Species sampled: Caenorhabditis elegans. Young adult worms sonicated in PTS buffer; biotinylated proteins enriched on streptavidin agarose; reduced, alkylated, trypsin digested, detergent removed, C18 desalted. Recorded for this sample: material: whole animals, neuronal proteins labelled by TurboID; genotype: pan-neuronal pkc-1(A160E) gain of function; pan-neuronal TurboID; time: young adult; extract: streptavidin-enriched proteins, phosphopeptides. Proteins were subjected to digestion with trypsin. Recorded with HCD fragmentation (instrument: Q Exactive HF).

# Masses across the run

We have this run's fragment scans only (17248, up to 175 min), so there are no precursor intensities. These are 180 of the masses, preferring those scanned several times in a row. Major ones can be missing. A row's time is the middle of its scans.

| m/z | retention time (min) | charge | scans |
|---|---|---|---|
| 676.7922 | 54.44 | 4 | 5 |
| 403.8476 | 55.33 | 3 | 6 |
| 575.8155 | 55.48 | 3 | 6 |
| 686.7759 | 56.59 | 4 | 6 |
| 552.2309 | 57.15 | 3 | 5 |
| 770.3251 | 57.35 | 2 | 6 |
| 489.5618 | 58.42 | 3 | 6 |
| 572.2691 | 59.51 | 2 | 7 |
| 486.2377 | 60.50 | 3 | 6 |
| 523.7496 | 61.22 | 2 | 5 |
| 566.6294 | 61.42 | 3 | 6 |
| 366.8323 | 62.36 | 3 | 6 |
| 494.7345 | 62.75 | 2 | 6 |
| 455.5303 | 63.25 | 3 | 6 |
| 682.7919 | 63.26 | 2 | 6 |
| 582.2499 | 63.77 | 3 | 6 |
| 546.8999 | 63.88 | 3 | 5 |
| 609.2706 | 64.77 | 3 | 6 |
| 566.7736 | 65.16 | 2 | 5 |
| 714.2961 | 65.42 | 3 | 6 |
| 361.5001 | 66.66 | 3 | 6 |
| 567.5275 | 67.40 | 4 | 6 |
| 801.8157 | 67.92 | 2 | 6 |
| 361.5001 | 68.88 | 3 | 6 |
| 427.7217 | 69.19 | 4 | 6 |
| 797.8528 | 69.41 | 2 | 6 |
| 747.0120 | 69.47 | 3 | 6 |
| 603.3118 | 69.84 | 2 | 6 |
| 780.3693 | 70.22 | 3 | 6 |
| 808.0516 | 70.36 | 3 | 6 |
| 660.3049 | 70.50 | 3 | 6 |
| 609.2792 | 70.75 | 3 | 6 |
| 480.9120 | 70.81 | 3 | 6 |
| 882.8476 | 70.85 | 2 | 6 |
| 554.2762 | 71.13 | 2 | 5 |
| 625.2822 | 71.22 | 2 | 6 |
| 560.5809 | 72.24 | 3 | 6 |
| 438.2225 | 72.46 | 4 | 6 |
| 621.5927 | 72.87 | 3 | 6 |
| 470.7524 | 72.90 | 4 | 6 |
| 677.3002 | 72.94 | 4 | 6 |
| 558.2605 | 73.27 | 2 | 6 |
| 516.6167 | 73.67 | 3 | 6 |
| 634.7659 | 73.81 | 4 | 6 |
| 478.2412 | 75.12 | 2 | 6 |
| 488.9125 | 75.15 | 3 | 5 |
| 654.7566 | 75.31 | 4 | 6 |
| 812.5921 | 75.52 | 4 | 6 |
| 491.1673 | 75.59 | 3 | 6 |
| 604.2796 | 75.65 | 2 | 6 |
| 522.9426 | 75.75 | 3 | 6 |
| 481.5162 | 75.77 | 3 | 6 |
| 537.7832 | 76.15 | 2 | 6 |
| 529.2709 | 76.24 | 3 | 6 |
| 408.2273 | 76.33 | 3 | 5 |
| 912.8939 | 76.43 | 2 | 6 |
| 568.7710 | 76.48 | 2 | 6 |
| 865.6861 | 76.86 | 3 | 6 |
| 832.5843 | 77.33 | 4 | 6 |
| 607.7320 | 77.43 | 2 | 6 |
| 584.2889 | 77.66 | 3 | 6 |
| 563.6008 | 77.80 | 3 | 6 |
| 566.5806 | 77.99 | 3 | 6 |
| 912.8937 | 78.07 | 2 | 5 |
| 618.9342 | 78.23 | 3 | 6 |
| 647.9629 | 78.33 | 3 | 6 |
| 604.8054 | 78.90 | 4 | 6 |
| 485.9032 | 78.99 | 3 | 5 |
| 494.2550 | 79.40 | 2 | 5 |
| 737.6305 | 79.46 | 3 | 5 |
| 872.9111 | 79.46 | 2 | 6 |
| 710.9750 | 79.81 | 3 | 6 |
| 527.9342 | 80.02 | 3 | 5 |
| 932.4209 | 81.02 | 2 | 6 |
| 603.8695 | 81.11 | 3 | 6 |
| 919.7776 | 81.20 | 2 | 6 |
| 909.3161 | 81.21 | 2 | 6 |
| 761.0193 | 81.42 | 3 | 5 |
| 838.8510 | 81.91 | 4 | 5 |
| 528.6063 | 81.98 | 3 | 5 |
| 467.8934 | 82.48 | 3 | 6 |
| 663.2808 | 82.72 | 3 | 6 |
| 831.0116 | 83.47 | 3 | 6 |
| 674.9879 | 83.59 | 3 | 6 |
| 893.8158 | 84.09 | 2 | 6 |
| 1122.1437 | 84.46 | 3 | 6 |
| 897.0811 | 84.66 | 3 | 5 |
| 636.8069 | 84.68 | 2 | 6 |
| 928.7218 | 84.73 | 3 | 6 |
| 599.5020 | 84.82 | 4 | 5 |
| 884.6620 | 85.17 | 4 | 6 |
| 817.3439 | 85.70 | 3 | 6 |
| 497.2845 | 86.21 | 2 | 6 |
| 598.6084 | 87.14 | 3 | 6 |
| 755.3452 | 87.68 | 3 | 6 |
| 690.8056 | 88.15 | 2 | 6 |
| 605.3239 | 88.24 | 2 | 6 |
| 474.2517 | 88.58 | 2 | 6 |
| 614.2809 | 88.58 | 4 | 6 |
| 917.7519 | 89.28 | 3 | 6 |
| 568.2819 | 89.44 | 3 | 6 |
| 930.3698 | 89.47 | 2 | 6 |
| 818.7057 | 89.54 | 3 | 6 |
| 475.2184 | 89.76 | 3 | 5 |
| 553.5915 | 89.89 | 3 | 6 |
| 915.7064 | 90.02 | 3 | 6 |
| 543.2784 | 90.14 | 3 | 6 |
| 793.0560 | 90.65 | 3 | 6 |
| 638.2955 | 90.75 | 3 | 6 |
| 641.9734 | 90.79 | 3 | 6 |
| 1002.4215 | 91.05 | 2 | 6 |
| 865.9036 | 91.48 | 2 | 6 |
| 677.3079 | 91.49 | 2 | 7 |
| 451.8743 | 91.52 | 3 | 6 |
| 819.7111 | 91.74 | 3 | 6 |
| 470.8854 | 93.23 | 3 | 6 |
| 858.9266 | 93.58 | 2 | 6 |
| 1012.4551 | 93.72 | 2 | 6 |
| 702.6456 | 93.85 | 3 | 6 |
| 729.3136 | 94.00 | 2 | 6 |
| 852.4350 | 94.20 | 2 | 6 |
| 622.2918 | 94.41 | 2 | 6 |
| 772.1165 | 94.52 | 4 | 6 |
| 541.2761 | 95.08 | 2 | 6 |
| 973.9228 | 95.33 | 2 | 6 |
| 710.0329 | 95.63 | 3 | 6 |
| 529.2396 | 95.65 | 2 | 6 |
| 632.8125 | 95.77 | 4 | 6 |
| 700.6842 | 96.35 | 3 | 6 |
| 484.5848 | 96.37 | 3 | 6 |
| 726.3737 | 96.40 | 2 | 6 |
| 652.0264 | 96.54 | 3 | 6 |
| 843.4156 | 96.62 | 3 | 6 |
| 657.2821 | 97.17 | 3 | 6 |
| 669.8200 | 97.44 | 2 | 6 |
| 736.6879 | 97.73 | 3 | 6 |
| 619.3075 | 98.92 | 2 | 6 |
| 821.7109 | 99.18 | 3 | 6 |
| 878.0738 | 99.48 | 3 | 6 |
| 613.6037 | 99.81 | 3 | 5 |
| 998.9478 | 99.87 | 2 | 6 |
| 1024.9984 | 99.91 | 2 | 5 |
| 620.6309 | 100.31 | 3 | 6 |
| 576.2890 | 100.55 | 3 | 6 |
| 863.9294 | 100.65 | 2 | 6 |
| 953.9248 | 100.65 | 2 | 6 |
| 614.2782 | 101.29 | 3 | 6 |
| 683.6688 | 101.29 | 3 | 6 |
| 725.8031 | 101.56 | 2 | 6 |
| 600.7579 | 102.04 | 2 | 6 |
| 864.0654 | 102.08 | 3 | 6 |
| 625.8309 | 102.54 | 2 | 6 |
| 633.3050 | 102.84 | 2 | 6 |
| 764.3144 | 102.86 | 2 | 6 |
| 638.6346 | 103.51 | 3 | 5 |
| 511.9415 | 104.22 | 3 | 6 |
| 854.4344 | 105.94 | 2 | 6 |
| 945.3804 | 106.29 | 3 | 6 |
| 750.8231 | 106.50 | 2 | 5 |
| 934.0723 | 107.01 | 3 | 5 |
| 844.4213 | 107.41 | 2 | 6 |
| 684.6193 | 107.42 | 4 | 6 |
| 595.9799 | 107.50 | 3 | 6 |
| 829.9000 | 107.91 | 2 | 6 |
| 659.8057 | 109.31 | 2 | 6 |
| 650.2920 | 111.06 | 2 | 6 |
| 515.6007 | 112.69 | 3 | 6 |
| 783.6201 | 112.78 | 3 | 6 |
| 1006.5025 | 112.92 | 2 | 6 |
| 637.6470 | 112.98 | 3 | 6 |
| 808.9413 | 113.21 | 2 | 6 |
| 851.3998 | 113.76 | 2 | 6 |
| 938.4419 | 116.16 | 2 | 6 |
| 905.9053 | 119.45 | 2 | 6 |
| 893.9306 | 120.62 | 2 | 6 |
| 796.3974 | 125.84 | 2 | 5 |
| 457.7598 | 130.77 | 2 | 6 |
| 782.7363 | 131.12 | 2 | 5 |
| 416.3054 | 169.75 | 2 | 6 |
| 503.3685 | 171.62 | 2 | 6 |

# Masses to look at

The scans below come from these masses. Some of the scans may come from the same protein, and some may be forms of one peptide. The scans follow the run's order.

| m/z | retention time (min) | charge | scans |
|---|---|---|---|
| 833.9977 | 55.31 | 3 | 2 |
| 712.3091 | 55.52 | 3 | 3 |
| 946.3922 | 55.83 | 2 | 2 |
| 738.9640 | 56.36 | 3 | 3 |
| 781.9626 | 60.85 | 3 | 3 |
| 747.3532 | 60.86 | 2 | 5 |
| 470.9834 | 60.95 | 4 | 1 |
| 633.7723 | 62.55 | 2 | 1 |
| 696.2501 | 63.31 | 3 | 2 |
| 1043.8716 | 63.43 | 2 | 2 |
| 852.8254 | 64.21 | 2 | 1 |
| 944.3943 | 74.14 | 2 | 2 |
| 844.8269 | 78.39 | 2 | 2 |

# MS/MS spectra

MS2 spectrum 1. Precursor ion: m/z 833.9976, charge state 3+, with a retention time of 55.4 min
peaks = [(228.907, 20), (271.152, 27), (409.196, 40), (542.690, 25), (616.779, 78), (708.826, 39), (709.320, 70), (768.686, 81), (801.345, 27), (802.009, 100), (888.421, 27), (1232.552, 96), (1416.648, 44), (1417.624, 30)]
Likeliest peptide: RNSS(+79.97)PSS(+79.97)AHPSPQTNC(+57.02)QNSQR (confidence 0.15); RNS(+79.97)S(+79.97)PSSAHPSPQTNC(+57.02)QNSQR (confidence 0.15); RNSS(+79.97)PS(+79.97)SAHPSPQTNC(+57.02)QNSQR (confidence 0.10); RNS(+79.97)SPSS(+79.97)AHPSPQTNC(+57.02)QNSQR (confidence 0.05)
The peaks do not settle the modification site.
Source protein: Probable 3',5'-cyclic phosphodiesterase pde-2 (pde-2, P30645), if the peptide is right
Fragment ions for the first candidate:
1232.55 y10
616.78 y10²⁺
1416.65 y12
708.83 y12²⁺
801.35 parent-H3PO4³⁺
271.15 b2
542.69 b9²⁺

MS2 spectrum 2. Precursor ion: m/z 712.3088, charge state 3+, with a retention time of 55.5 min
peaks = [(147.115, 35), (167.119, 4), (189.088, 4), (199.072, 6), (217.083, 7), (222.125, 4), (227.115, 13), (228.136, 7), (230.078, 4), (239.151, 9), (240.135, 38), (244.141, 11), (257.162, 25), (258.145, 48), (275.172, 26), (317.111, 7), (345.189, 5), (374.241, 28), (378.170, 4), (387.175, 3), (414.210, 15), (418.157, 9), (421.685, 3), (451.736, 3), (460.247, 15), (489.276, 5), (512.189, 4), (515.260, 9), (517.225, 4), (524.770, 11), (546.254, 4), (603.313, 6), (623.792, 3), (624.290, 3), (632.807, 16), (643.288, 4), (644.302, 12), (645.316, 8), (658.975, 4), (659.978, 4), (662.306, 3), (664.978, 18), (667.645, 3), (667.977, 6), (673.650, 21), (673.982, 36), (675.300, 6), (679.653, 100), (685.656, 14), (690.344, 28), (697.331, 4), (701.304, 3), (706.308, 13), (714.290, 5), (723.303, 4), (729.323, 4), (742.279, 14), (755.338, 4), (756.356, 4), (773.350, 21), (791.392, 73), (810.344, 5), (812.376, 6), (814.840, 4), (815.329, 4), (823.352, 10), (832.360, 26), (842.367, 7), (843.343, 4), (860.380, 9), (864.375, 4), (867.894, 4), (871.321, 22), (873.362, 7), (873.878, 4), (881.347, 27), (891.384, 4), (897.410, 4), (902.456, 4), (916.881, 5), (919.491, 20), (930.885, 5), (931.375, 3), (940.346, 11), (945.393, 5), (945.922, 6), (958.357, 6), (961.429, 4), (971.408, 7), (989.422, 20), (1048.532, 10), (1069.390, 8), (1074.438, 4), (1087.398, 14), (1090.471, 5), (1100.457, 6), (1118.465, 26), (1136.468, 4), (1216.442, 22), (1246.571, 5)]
Likeliest peptide: SRTS(+79.97)TEESEEKTSNDVQK (confidence 0.95)
Source protein: Striatin N-terminal domain-containing protein (cash-1, G5EE12)
Fragment ions:
679.65 parent-H3PO4³⁺
791.39 y7
258.15 y2-NH3
147.12 y1
690.34 y6
374.24 y3
881.35 b15²⁺
832.36 b15-H3PO4²⁺
275.17 y2
1118.47 b10-H3PO4
257.16 y2-H2O
871.32 b7
1216.44 b10
773.35 b7-H3PO4
989.42 b9-H3PO4
919.49 y8
632.81 y11²⁺
414.21 b4-H3PO4
460.25 y8²⁺
1087.40 b9
742.28 b6
227.12 b2-NH3
706.31 parent-H2O³⁺
644.30 b6-H3PO4
940.35 b8-H2O
524.77 y9²⁺
244.14 b2
1048.53 y9
418.16 internal-TSND
515.26 b5-H3PO4
860.38 b8-H3PO4
1069.39 b9-H2O
228.14 internal-VQ
217.08 internal-ES
317.11 internal-SND
603.31 y5
812.38 y14²⁺
199.07 internal-ES-H2O
958.36 b8
945.92 b17-H3PO4²⁺
345.19 b3
930.89 b16²⁺
714.29 b12-H2O²⁺
1246.57 b11-H3PO4
189.09 internal-TS
512.19 b4
230.08 internal-ND
697.33 y12²⁺
723.30 b12²⁺
902.46 y8-NH3
815.33 b14-NH3²⁺
897.41 y16-H3PO4²⁺
624.29 y11-NH3²⁺
387.18 b7-H3PO4²⁺
451.74 y8-NH3²⁺

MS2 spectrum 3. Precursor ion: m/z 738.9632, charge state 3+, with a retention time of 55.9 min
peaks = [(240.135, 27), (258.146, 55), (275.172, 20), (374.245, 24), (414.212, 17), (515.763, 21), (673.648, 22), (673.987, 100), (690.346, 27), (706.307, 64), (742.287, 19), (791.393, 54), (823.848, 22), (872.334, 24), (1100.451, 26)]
Likeliest peptide: SRTS(+79.97)TEES(+79.97)EEKTSNDVQK (confidence 0.35); S(+79.97)RTSTEES(+79.97)EEKTSNDVQK (confidence 0.15); SRT(+79.97)STEES(+79.97)EEKTSNDVQK (confidence 0.15); SRTS(+79.97)T(+79.97)EESEEKTSNDVQK (confidence 0.10)
The peaks do not settle the modification site.
Source protein: Striatin N-terminal domain-containing protein (cash-1, G5EE12), if the peptide is right
Fragment ions for the first candidate:
706.31 parent-H3PO4³⁺
258.15 y2-NH3
791.39 y7
690.35 y6
374.25 y3
872.33 b15-H3PO4²⁺
515.76 y9-H2O²⁺
275.17 y2
742.29 b6
414.21 b4-H3PO4

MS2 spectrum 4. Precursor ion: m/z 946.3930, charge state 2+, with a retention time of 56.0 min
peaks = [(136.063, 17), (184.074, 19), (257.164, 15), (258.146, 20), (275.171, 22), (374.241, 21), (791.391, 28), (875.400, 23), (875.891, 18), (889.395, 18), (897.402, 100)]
Likeliest peptide: TSTEES(+79.97)EEKTSNDVQK (confidence 0.20); TS(+79.97)TEESEEKTSNDVQK (confidence 0.15); TST(+79.97)EESEEKTSNDVQK (confidence 0.10); T(+79.97)STEESEEKTSNDVQK (confidence 0.05)
The peaks do not settle the modification site.
Source protein: Striatin N-terminal domain-containing protein (cash-1, G5EE12), if the peptide is right
Fragment ions for the first candidate:
897.40 parent-H3PO4²⁺
791.39 y7
275.17 y2
374.24 y3
258.15 y2-NH3

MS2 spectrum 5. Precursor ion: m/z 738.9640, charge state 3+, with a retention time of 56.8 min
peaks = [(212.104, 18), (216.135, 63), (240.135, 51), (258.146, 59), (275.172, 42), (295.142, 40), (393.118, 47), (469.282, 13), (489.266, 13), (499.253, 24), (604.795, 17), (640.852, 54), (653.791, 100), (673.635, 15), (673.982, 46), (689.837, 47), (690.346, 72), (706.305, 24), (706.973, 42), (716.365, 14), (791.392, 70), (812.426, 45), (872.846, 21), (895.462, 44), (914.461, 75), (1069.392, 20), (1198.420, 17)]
Likeliest peptide: S(+79.97)RTS(+79.97)TEESEEKTSNDVQK (confidence 0.15); S(+79.97)RTST(+79.97)EESEEKTSNDVQK (confidence 0.10); SRTS(+79.97)TEES(+79.97)EEKTSNDVQK (confidence 0.10); SRTS(+79.97)T(+79.97)EESEEKTSNDVQK (confidence 0.10)
The peaks do not settle the modification site.
Source protein: Striatin N-terminal domain-containing protein (cash-1, G5EE12), if the peptide is right
Fragment ions for the first candidate:
690.35 y6
791.39 y7
258.15 y2-NH3
275.17 y2
706.31 parent-H3PO4³⁺
1069.39 b9-H3PO4
1198.42 b10-H3PO4
489.27 y4

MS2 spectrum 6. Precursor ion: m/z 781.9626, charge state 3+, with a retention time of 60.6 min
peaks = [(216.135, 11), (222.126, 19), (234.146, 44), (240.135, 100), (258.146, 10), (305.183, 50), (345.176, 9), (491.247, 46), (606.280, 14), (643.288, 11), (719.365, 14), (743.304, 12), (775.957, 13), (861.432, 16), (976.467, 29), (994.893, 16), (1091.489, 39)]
Likeliest peptide: EKSDS(+79.97)DSDDGHDDAALDADASK (confidence 0.45); EKSDSDS(+79.97)DDGHDDAALDADASK (confidence 0.40); EKS(+79.97)DSDSDDGHDDAALDADASK (confidence 0.10)
The peaks do not settle the modification site.
Source protein: Striatin N-terminal domain-containing protein (cash-1, G5EE12)
Fragment ions for the first candidate:
240.14 b2-H2O
305.18 y3
491.25 y5
234.15 y2
1091.49 y11
976.47 y10
861.43 y9
994.89 y20-H3PO4²⁺
606.28 y6
719.37 y7
775.96 parent-H2O³⁺
216.14 y2-H2O
643.29 y13²⁺
258.15 b2
345.18 b3

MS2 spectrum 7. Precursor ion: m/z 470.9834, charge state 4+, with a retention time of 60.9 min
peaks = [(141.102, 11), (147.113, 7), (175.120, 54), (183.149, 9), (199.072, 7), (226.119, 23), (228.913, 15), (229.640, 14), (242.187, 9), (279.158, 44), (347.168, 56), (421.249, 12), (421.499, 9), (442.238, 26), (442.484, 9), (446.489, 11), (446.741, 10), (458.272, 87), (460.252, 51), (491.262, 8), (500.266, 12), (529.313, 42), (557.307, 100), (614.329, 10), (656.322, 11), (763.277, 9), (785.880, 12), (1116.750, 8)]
Likeliest peptide: KLSES(+79.97)EKEANKPLGDR (confidence 0.45); KLS(+79.97)ESEKEANKPLGDR (confidence 0.40)
The peaks do not settle the modification site.
Source protein: Small-subunit processome Utp12 domain-containing protein (CELE_T10B5.3, O76407)
Fragment ions for the first candidate:
557.31 y5
347.17 y3
175.12 y1
460.25 y4
279.16 y5²⁺
442.24 y4-H2O
500.27 y9²⁺
656.32 b6-H3PO4
446.49 parent-H3PO4⁴⁺
446.74 parent-H3PO4⁴⁺ iso1
242.19 b2
491.26 y9-H2O²⁺

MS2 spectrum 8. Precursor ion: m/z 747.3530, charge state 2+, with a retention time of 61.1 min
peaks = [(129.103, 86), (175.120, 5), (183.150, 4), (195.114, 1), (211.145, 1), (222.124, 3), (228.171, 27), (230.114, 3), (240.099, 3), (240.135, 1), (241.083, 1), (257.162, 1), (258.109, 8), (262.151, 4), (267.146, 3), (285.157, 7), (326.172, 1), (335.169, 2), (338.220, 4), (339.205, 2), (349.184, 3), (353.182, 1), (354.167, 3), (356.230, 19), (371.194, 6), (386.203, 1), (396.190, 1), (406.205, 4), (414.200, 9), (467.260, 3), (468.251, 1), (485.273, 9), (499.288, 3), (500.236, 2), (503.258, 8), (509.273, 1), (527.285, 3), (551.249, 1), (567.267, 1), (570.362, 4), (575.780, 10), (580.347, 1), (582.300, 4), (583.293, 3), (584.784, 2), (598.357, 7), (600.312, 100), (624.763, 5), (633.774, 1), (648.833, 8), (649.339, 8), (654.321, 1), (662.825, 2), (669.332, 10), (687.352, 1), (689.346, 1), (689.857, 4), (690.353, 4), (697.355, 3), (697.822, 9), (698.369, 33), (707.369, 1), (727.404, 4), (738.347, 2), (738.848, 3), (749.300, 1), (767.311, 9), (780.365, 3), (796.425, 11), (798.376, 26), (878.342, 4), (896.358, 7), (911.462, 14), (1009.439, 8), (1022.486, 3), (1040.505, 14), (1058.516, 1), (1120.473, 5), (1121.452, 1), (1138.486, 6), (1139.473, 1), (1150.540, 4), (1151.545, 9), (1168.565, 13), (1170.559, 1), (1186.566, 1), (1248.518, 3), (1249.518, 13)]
Likeliest peptide: VKQEIES(+79.97)PPGSSR (confidence 0.99)
Source protein: MADF domain-containing protein (C06A6.2, H2KYH8)
Fragment ions:
600.31 y6
698.37 parent-H3PO4²⁺
228.17 b2
798.38 y8-H3PO4
356.23 b3
911.46 y9-H3PO4
1040.51 y10-H3PO4
1168.57 y11-H3PO4
1249.52 y11-NH3
796.43 b7-H3PO4
669.33 y7-H3PO4
697.82 y12²⁺
485.27 b4
767.31 y7
1009.44 y9
258.11 internal-QE
649.34 y12-H3PO4²⁺ iso1
503.26 y5
648.83 y12-H3PO4²⁺
598.36 b5
896.36 y8
371.19 internal-QEI
1138.49 y10
175.12 y1
1120.47 y10-H2O
624.76 y11-H2O²⁺
570.36 a5
582.30 y6-H2O
406.21 y4
262.15 y2
878.34 y8-H2O
338.22 b3-H2O
727.40 b6
499.29 internal-KQEI
467.26 b4-H2O
1248.52 y11-H2O
230.11 internal-QE-CO
738.85 parent-NH3²⁺
349.18 y3
240.10 internal-QE-H2O
584.78 y11-H3PO4²⁺
339.21 b3-NH3
500.24 internal-QEIE
335.17 y7-H3PO4²⁺
738.35 parent-H2O²⁺
257.16 internal-KQ
580.35 b5-H2O
211.15 b2-NH3
353.18 internal-QEI-H2O
1121.45 y10-NH3
195.11 internal-PP
386.20 internal-KQE
749.30 y7-H2O
468.25 b4-NH3
633.77 y11²⁺

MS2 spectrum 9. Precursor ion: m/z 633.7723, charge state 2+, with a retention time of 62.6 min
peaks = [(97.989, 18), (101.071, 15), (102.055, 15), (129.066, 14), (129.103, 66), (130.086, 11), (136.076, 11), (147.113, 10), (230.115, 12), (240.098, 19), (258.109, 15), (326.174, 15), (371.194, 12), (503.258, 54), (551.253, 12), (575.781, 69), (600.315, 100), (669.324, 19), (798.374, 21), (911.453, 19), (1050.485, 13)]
Compared with scan 8, the neutral mass is about 227.16 Da lighter. The peaks in common include scan 8's y5 and y6. Moved by the same mass: scan 8's b4 to 258.11 (b2 here), b5 to 371.19 (b3 here).
Likeliest peptide: QEIES(+79.97)PPGSSR (confidence 0.99)
Source protein: MADF domain-containing protein (C06A6.2, H2KYH8)
Fragment ions:
600.32 y6
503.26 y5
798.37 y8-H3PO4
911.45 y9-H3PO4
669.32 y7-H3PO4
240.10 b2-H2O
258.11 b2
102.06 Imm-E
101.07 a1
371.19 b3
230.12 a2

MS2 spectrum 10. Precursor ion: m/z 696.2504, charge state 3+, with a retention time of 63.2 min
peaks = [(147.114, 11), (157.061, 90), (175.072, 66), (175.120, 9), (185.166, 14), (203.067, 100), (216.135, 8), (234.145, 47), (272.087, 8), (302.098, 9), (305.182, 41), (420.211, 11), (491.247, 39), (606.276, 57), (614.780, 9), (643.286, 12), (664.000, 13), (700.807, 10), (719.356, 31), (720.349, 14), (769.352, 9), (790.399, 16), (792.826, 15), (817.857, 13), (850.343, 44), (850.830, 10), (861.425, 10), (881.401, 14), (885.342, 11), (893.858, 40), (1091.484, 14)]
Likeliest peptide: SDSDS(+79.97)DDGHDDAALDADASK (confidence 0.95)
Source protein: Striatin N-terminal domain-containing protein (cash-1, G5EE12)
Fragment ions:
203.07 b2
175.07 a2
606.28 y6
234.15 y2
850.34 y17-H3PO4²⁺
305.18 y3
893.86 y18-H3PO4²⁺
491.25 y5
719.36 y7
790.40 y8
792.83 y16-H3PO4²⁺
1091.48 y11
643.29 y13²⁺
420.21 y4
147.11 y1
861.43 y9
700.81 y14²⁺
614.78 y12²⁺
302.10 internal-DDA
216.14 y2-H2O
272.09 b3-H2O

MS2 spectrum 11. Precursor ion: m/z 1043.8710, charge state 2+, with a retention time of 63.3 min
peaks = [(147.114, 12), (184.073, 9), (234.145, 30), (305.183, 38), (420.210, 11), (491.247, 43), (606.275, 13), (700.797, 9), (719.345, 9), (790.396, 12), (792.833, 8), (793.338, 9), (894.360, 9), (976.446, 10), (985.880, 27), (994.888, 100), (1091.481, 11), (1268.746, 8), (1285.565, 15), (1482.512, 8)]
Same neutral mass as scan 10, in a different charge state and at about the same time. Shared peaks include scan 10's y3, y4, y5, y6, y7, y8, y11 and y14²⁺.
Likeliest peptide: SDSDS(+79.97)DDGHDDAALDADASK (confidence 0.60); SDS(+79.97)DSDDGHDDAALDADASK (confidence 0.25); S(+79.97)DSDSDDGHDDAALDADASK (confidence 0.15)
The peaks do not settle the modification site.
Source protein: Striatin N-terminal domain-containing protein (cash-1, G5EE12)
Fragment ions for the first candidate:
994.89 parent-H3PO4²⁺
491.25 y5
305.18 y3
234.15 y2
1285.57 y13
606.28 y6
147.11 y1
790.40 y8
1091.48 y11
420.21 y4
976.45 y10
700.80 y14²⁺
719.35 y7
793.34 y16-H3PO4²⁺ iso1
792.83 y16-H3PO4²⁺

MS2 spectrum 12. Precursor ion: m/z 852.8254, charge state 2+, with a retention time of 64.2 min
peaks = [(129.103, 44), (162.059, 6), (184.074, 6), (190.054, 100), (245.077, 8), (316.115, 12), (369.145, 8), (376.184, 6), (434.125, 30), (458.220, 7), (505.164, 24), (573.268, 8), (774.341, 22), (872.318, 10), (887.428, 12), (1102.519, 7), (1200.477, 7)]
Likeliest peptide: (+42.01)-M(+15.99)EDASQLSNS(+79.97)QNDK (confidence 0.75); (+42.01)-M(+15.99)EDASQLS(+79.97)NSQNDK (confidence 0.20)
The peaks do not settle the modification site.
Source protein: Striatin N-terminal domain-containing protein (cash-1, G5EE12)
Fragment ions for the first candidate:
190.05 b1
129.10 y1-H2O
434.13 b3
505.16 b4
774.34 y7-H3PO4
887.43 y8-H3PO4
316.12 internal-EDA
872.32 y7
245.08 internal-ED
573.27 y5-H3PO4
1102.52 y10-H3PO4
376.18 y3
162.06 a1

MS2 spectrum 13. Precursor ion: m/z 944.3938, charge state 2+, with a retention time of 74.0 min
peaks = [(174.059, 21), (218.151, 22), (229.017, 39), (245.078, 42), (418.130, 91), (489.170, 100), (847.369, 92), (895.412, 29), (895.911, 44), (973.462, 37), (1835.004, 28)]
Likeliest peptide: (+42.01)-MEDASQLSNS(+79.97)QNDKAK (confidence 0.60); (+42.01)-MEDASQLS(+79.97)NSQNDKAK (confidence 0.25)
The peaks do not settle the modification site.
Source protein: Striatin N-terminal domain-containing protein (cash-1, G5EE12)
Fragment ions for the first candidate:
489.17 b4
418.13 b3
895.91 parent-H3PO4²⁺ iso1
245.08 internal-ED
973.46 y9-H3PO4
895.41 parent-H3PO4²⁺
218.15 y2
174.06 b1

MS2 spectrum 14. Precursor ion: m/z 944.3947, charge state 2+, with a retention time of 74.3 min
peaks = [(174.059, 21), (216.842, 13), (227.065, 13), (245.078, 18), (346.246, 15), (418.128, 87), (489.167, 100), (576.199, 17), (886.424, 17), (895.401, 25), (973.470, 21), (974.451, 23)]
Likeliest peptide: (+42.01)-MEDASQLSNS(+79.97)QNDKAK (confidence 0.50); (+42.01)-MEDASQLS(+79.97)NSQNDKAK (confidence 0.40)
The peaks do not settle the modification site.
Source protein: Striatin N-terminal domain-containing protein (cash-1, G5EE12)
Fragment ions for the first candidate:
489.17 b4
418.13 b3
895.40 parent-H3PO4²⁺
973.47 y9-H3PO4
174.06 b1
245.08 internal-ED
576.20 b5
346.25 y3
227.07 internal-ED-H2O

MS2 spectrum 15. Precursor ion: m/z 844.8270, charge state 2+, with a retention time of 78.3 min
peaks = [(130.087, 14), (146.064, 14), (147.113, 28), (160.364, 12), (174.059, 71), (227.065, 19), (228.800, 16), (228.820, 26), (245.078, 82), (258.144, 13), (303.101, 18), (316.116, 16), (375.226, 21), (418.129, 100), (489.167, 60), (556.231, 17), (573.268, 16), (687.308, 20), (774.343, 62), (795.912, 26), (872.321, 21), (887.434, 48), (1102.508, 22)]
Likeliest peptide: (+42.01)-MEDASQLSNS(+79.97)QNDK (confidence 0.95)
Source protein: Striatin N-terminal domain-containing protein (cash-1, G5EE12)
Fragment ions:
418.13 b3
245.08 internal-ED
174.06 b1
774.34 y7-H3PO4
489.17 b4
887.43 y8-H3PO4
147.11 y1
1102.51 y10-H3PO4
872.32 y7
687.31 y6-H3PO4
227.07 internal-ED-H2O
303.10 b2
316.12 internal-EDA
573.27 y5-H3PO4
130.09 y1-NH3
146.06 a1

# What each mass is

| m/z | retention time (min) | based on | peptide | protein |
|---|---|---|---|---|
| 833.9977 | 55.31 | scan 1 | RNSS(+79.97)PSS(+79.97)AHPSPQTNC(+57.02)QNSQR (only a guess) | pde-2, if the peptide is right |
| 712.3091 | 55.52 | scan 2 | SRTS(+79.97)TEESEEKTSNDVQK | cash-1 |
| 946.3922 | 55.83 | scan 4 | TSTEES(+79.97)EEKTSNDVQK (only a guess) | cash-1, if the peptide is right |
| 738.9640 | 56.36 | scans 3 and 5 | SRTS(+79.97)TEES(+79.97)EEKTSNDVQK (only a guess) | cash-1, if the peptide is right |
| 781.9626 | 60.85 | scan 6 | EKSDS(+79.97)DSDDGHDDAALDADASK (site uncertain) | cash-1 |
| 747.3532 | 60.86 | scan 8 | VKQEIES(+79.97)PPGSSR | C06A6.2 |
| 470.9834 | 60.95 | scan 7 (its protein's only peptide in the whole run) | KLSES(+79.97)EKEANKPLGDR (site uncertain) | Small-subunit processome Utp12 domain-containing protein (O76407) (rests on one peptide) |
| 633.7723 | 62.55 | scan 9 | QEIES(+79.97)PPGSSR | C06A6.2 |
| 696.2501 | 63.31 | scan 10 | SDSDS(+79.97)DDGHDDAALDADASK | cash-1 |
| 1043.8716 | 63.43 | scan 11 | SDSDS(+79.97)DDGHDDAALDADASK (site uncertain) | cash-1 |
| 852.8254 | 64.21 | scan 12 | (+42.01)-M(+15.99)EDASQLSNS(+79.97)QNDK (site uncertain) | cash-1 |
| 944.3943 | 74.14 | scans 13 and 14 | (+42.01)-MEDASQLSNS(+79.97)QNDKAK (site uncertain) | cash-1 |
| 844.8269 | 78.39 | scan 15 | (+42.01)-MEDASQLSNS(+79.97)QNDK | cash-1 |

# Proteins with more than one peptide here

- Scans 2, 6, 10, 11, 12, 13, 14 and 15: 5 peptides of Striatin N-terminal domain-containing protein (cash-1, G5EE12). These scans cover residues 1-16, 191-212 and 258-275 of its 678 residues. Scans 3, 4 and 5 may belong here too.
- Scans 8 and 9: 2 peptides of MADF domain-containing protein (C06A6.2, H2KYH8). These scans cover residues 461-473 of its 666 residues.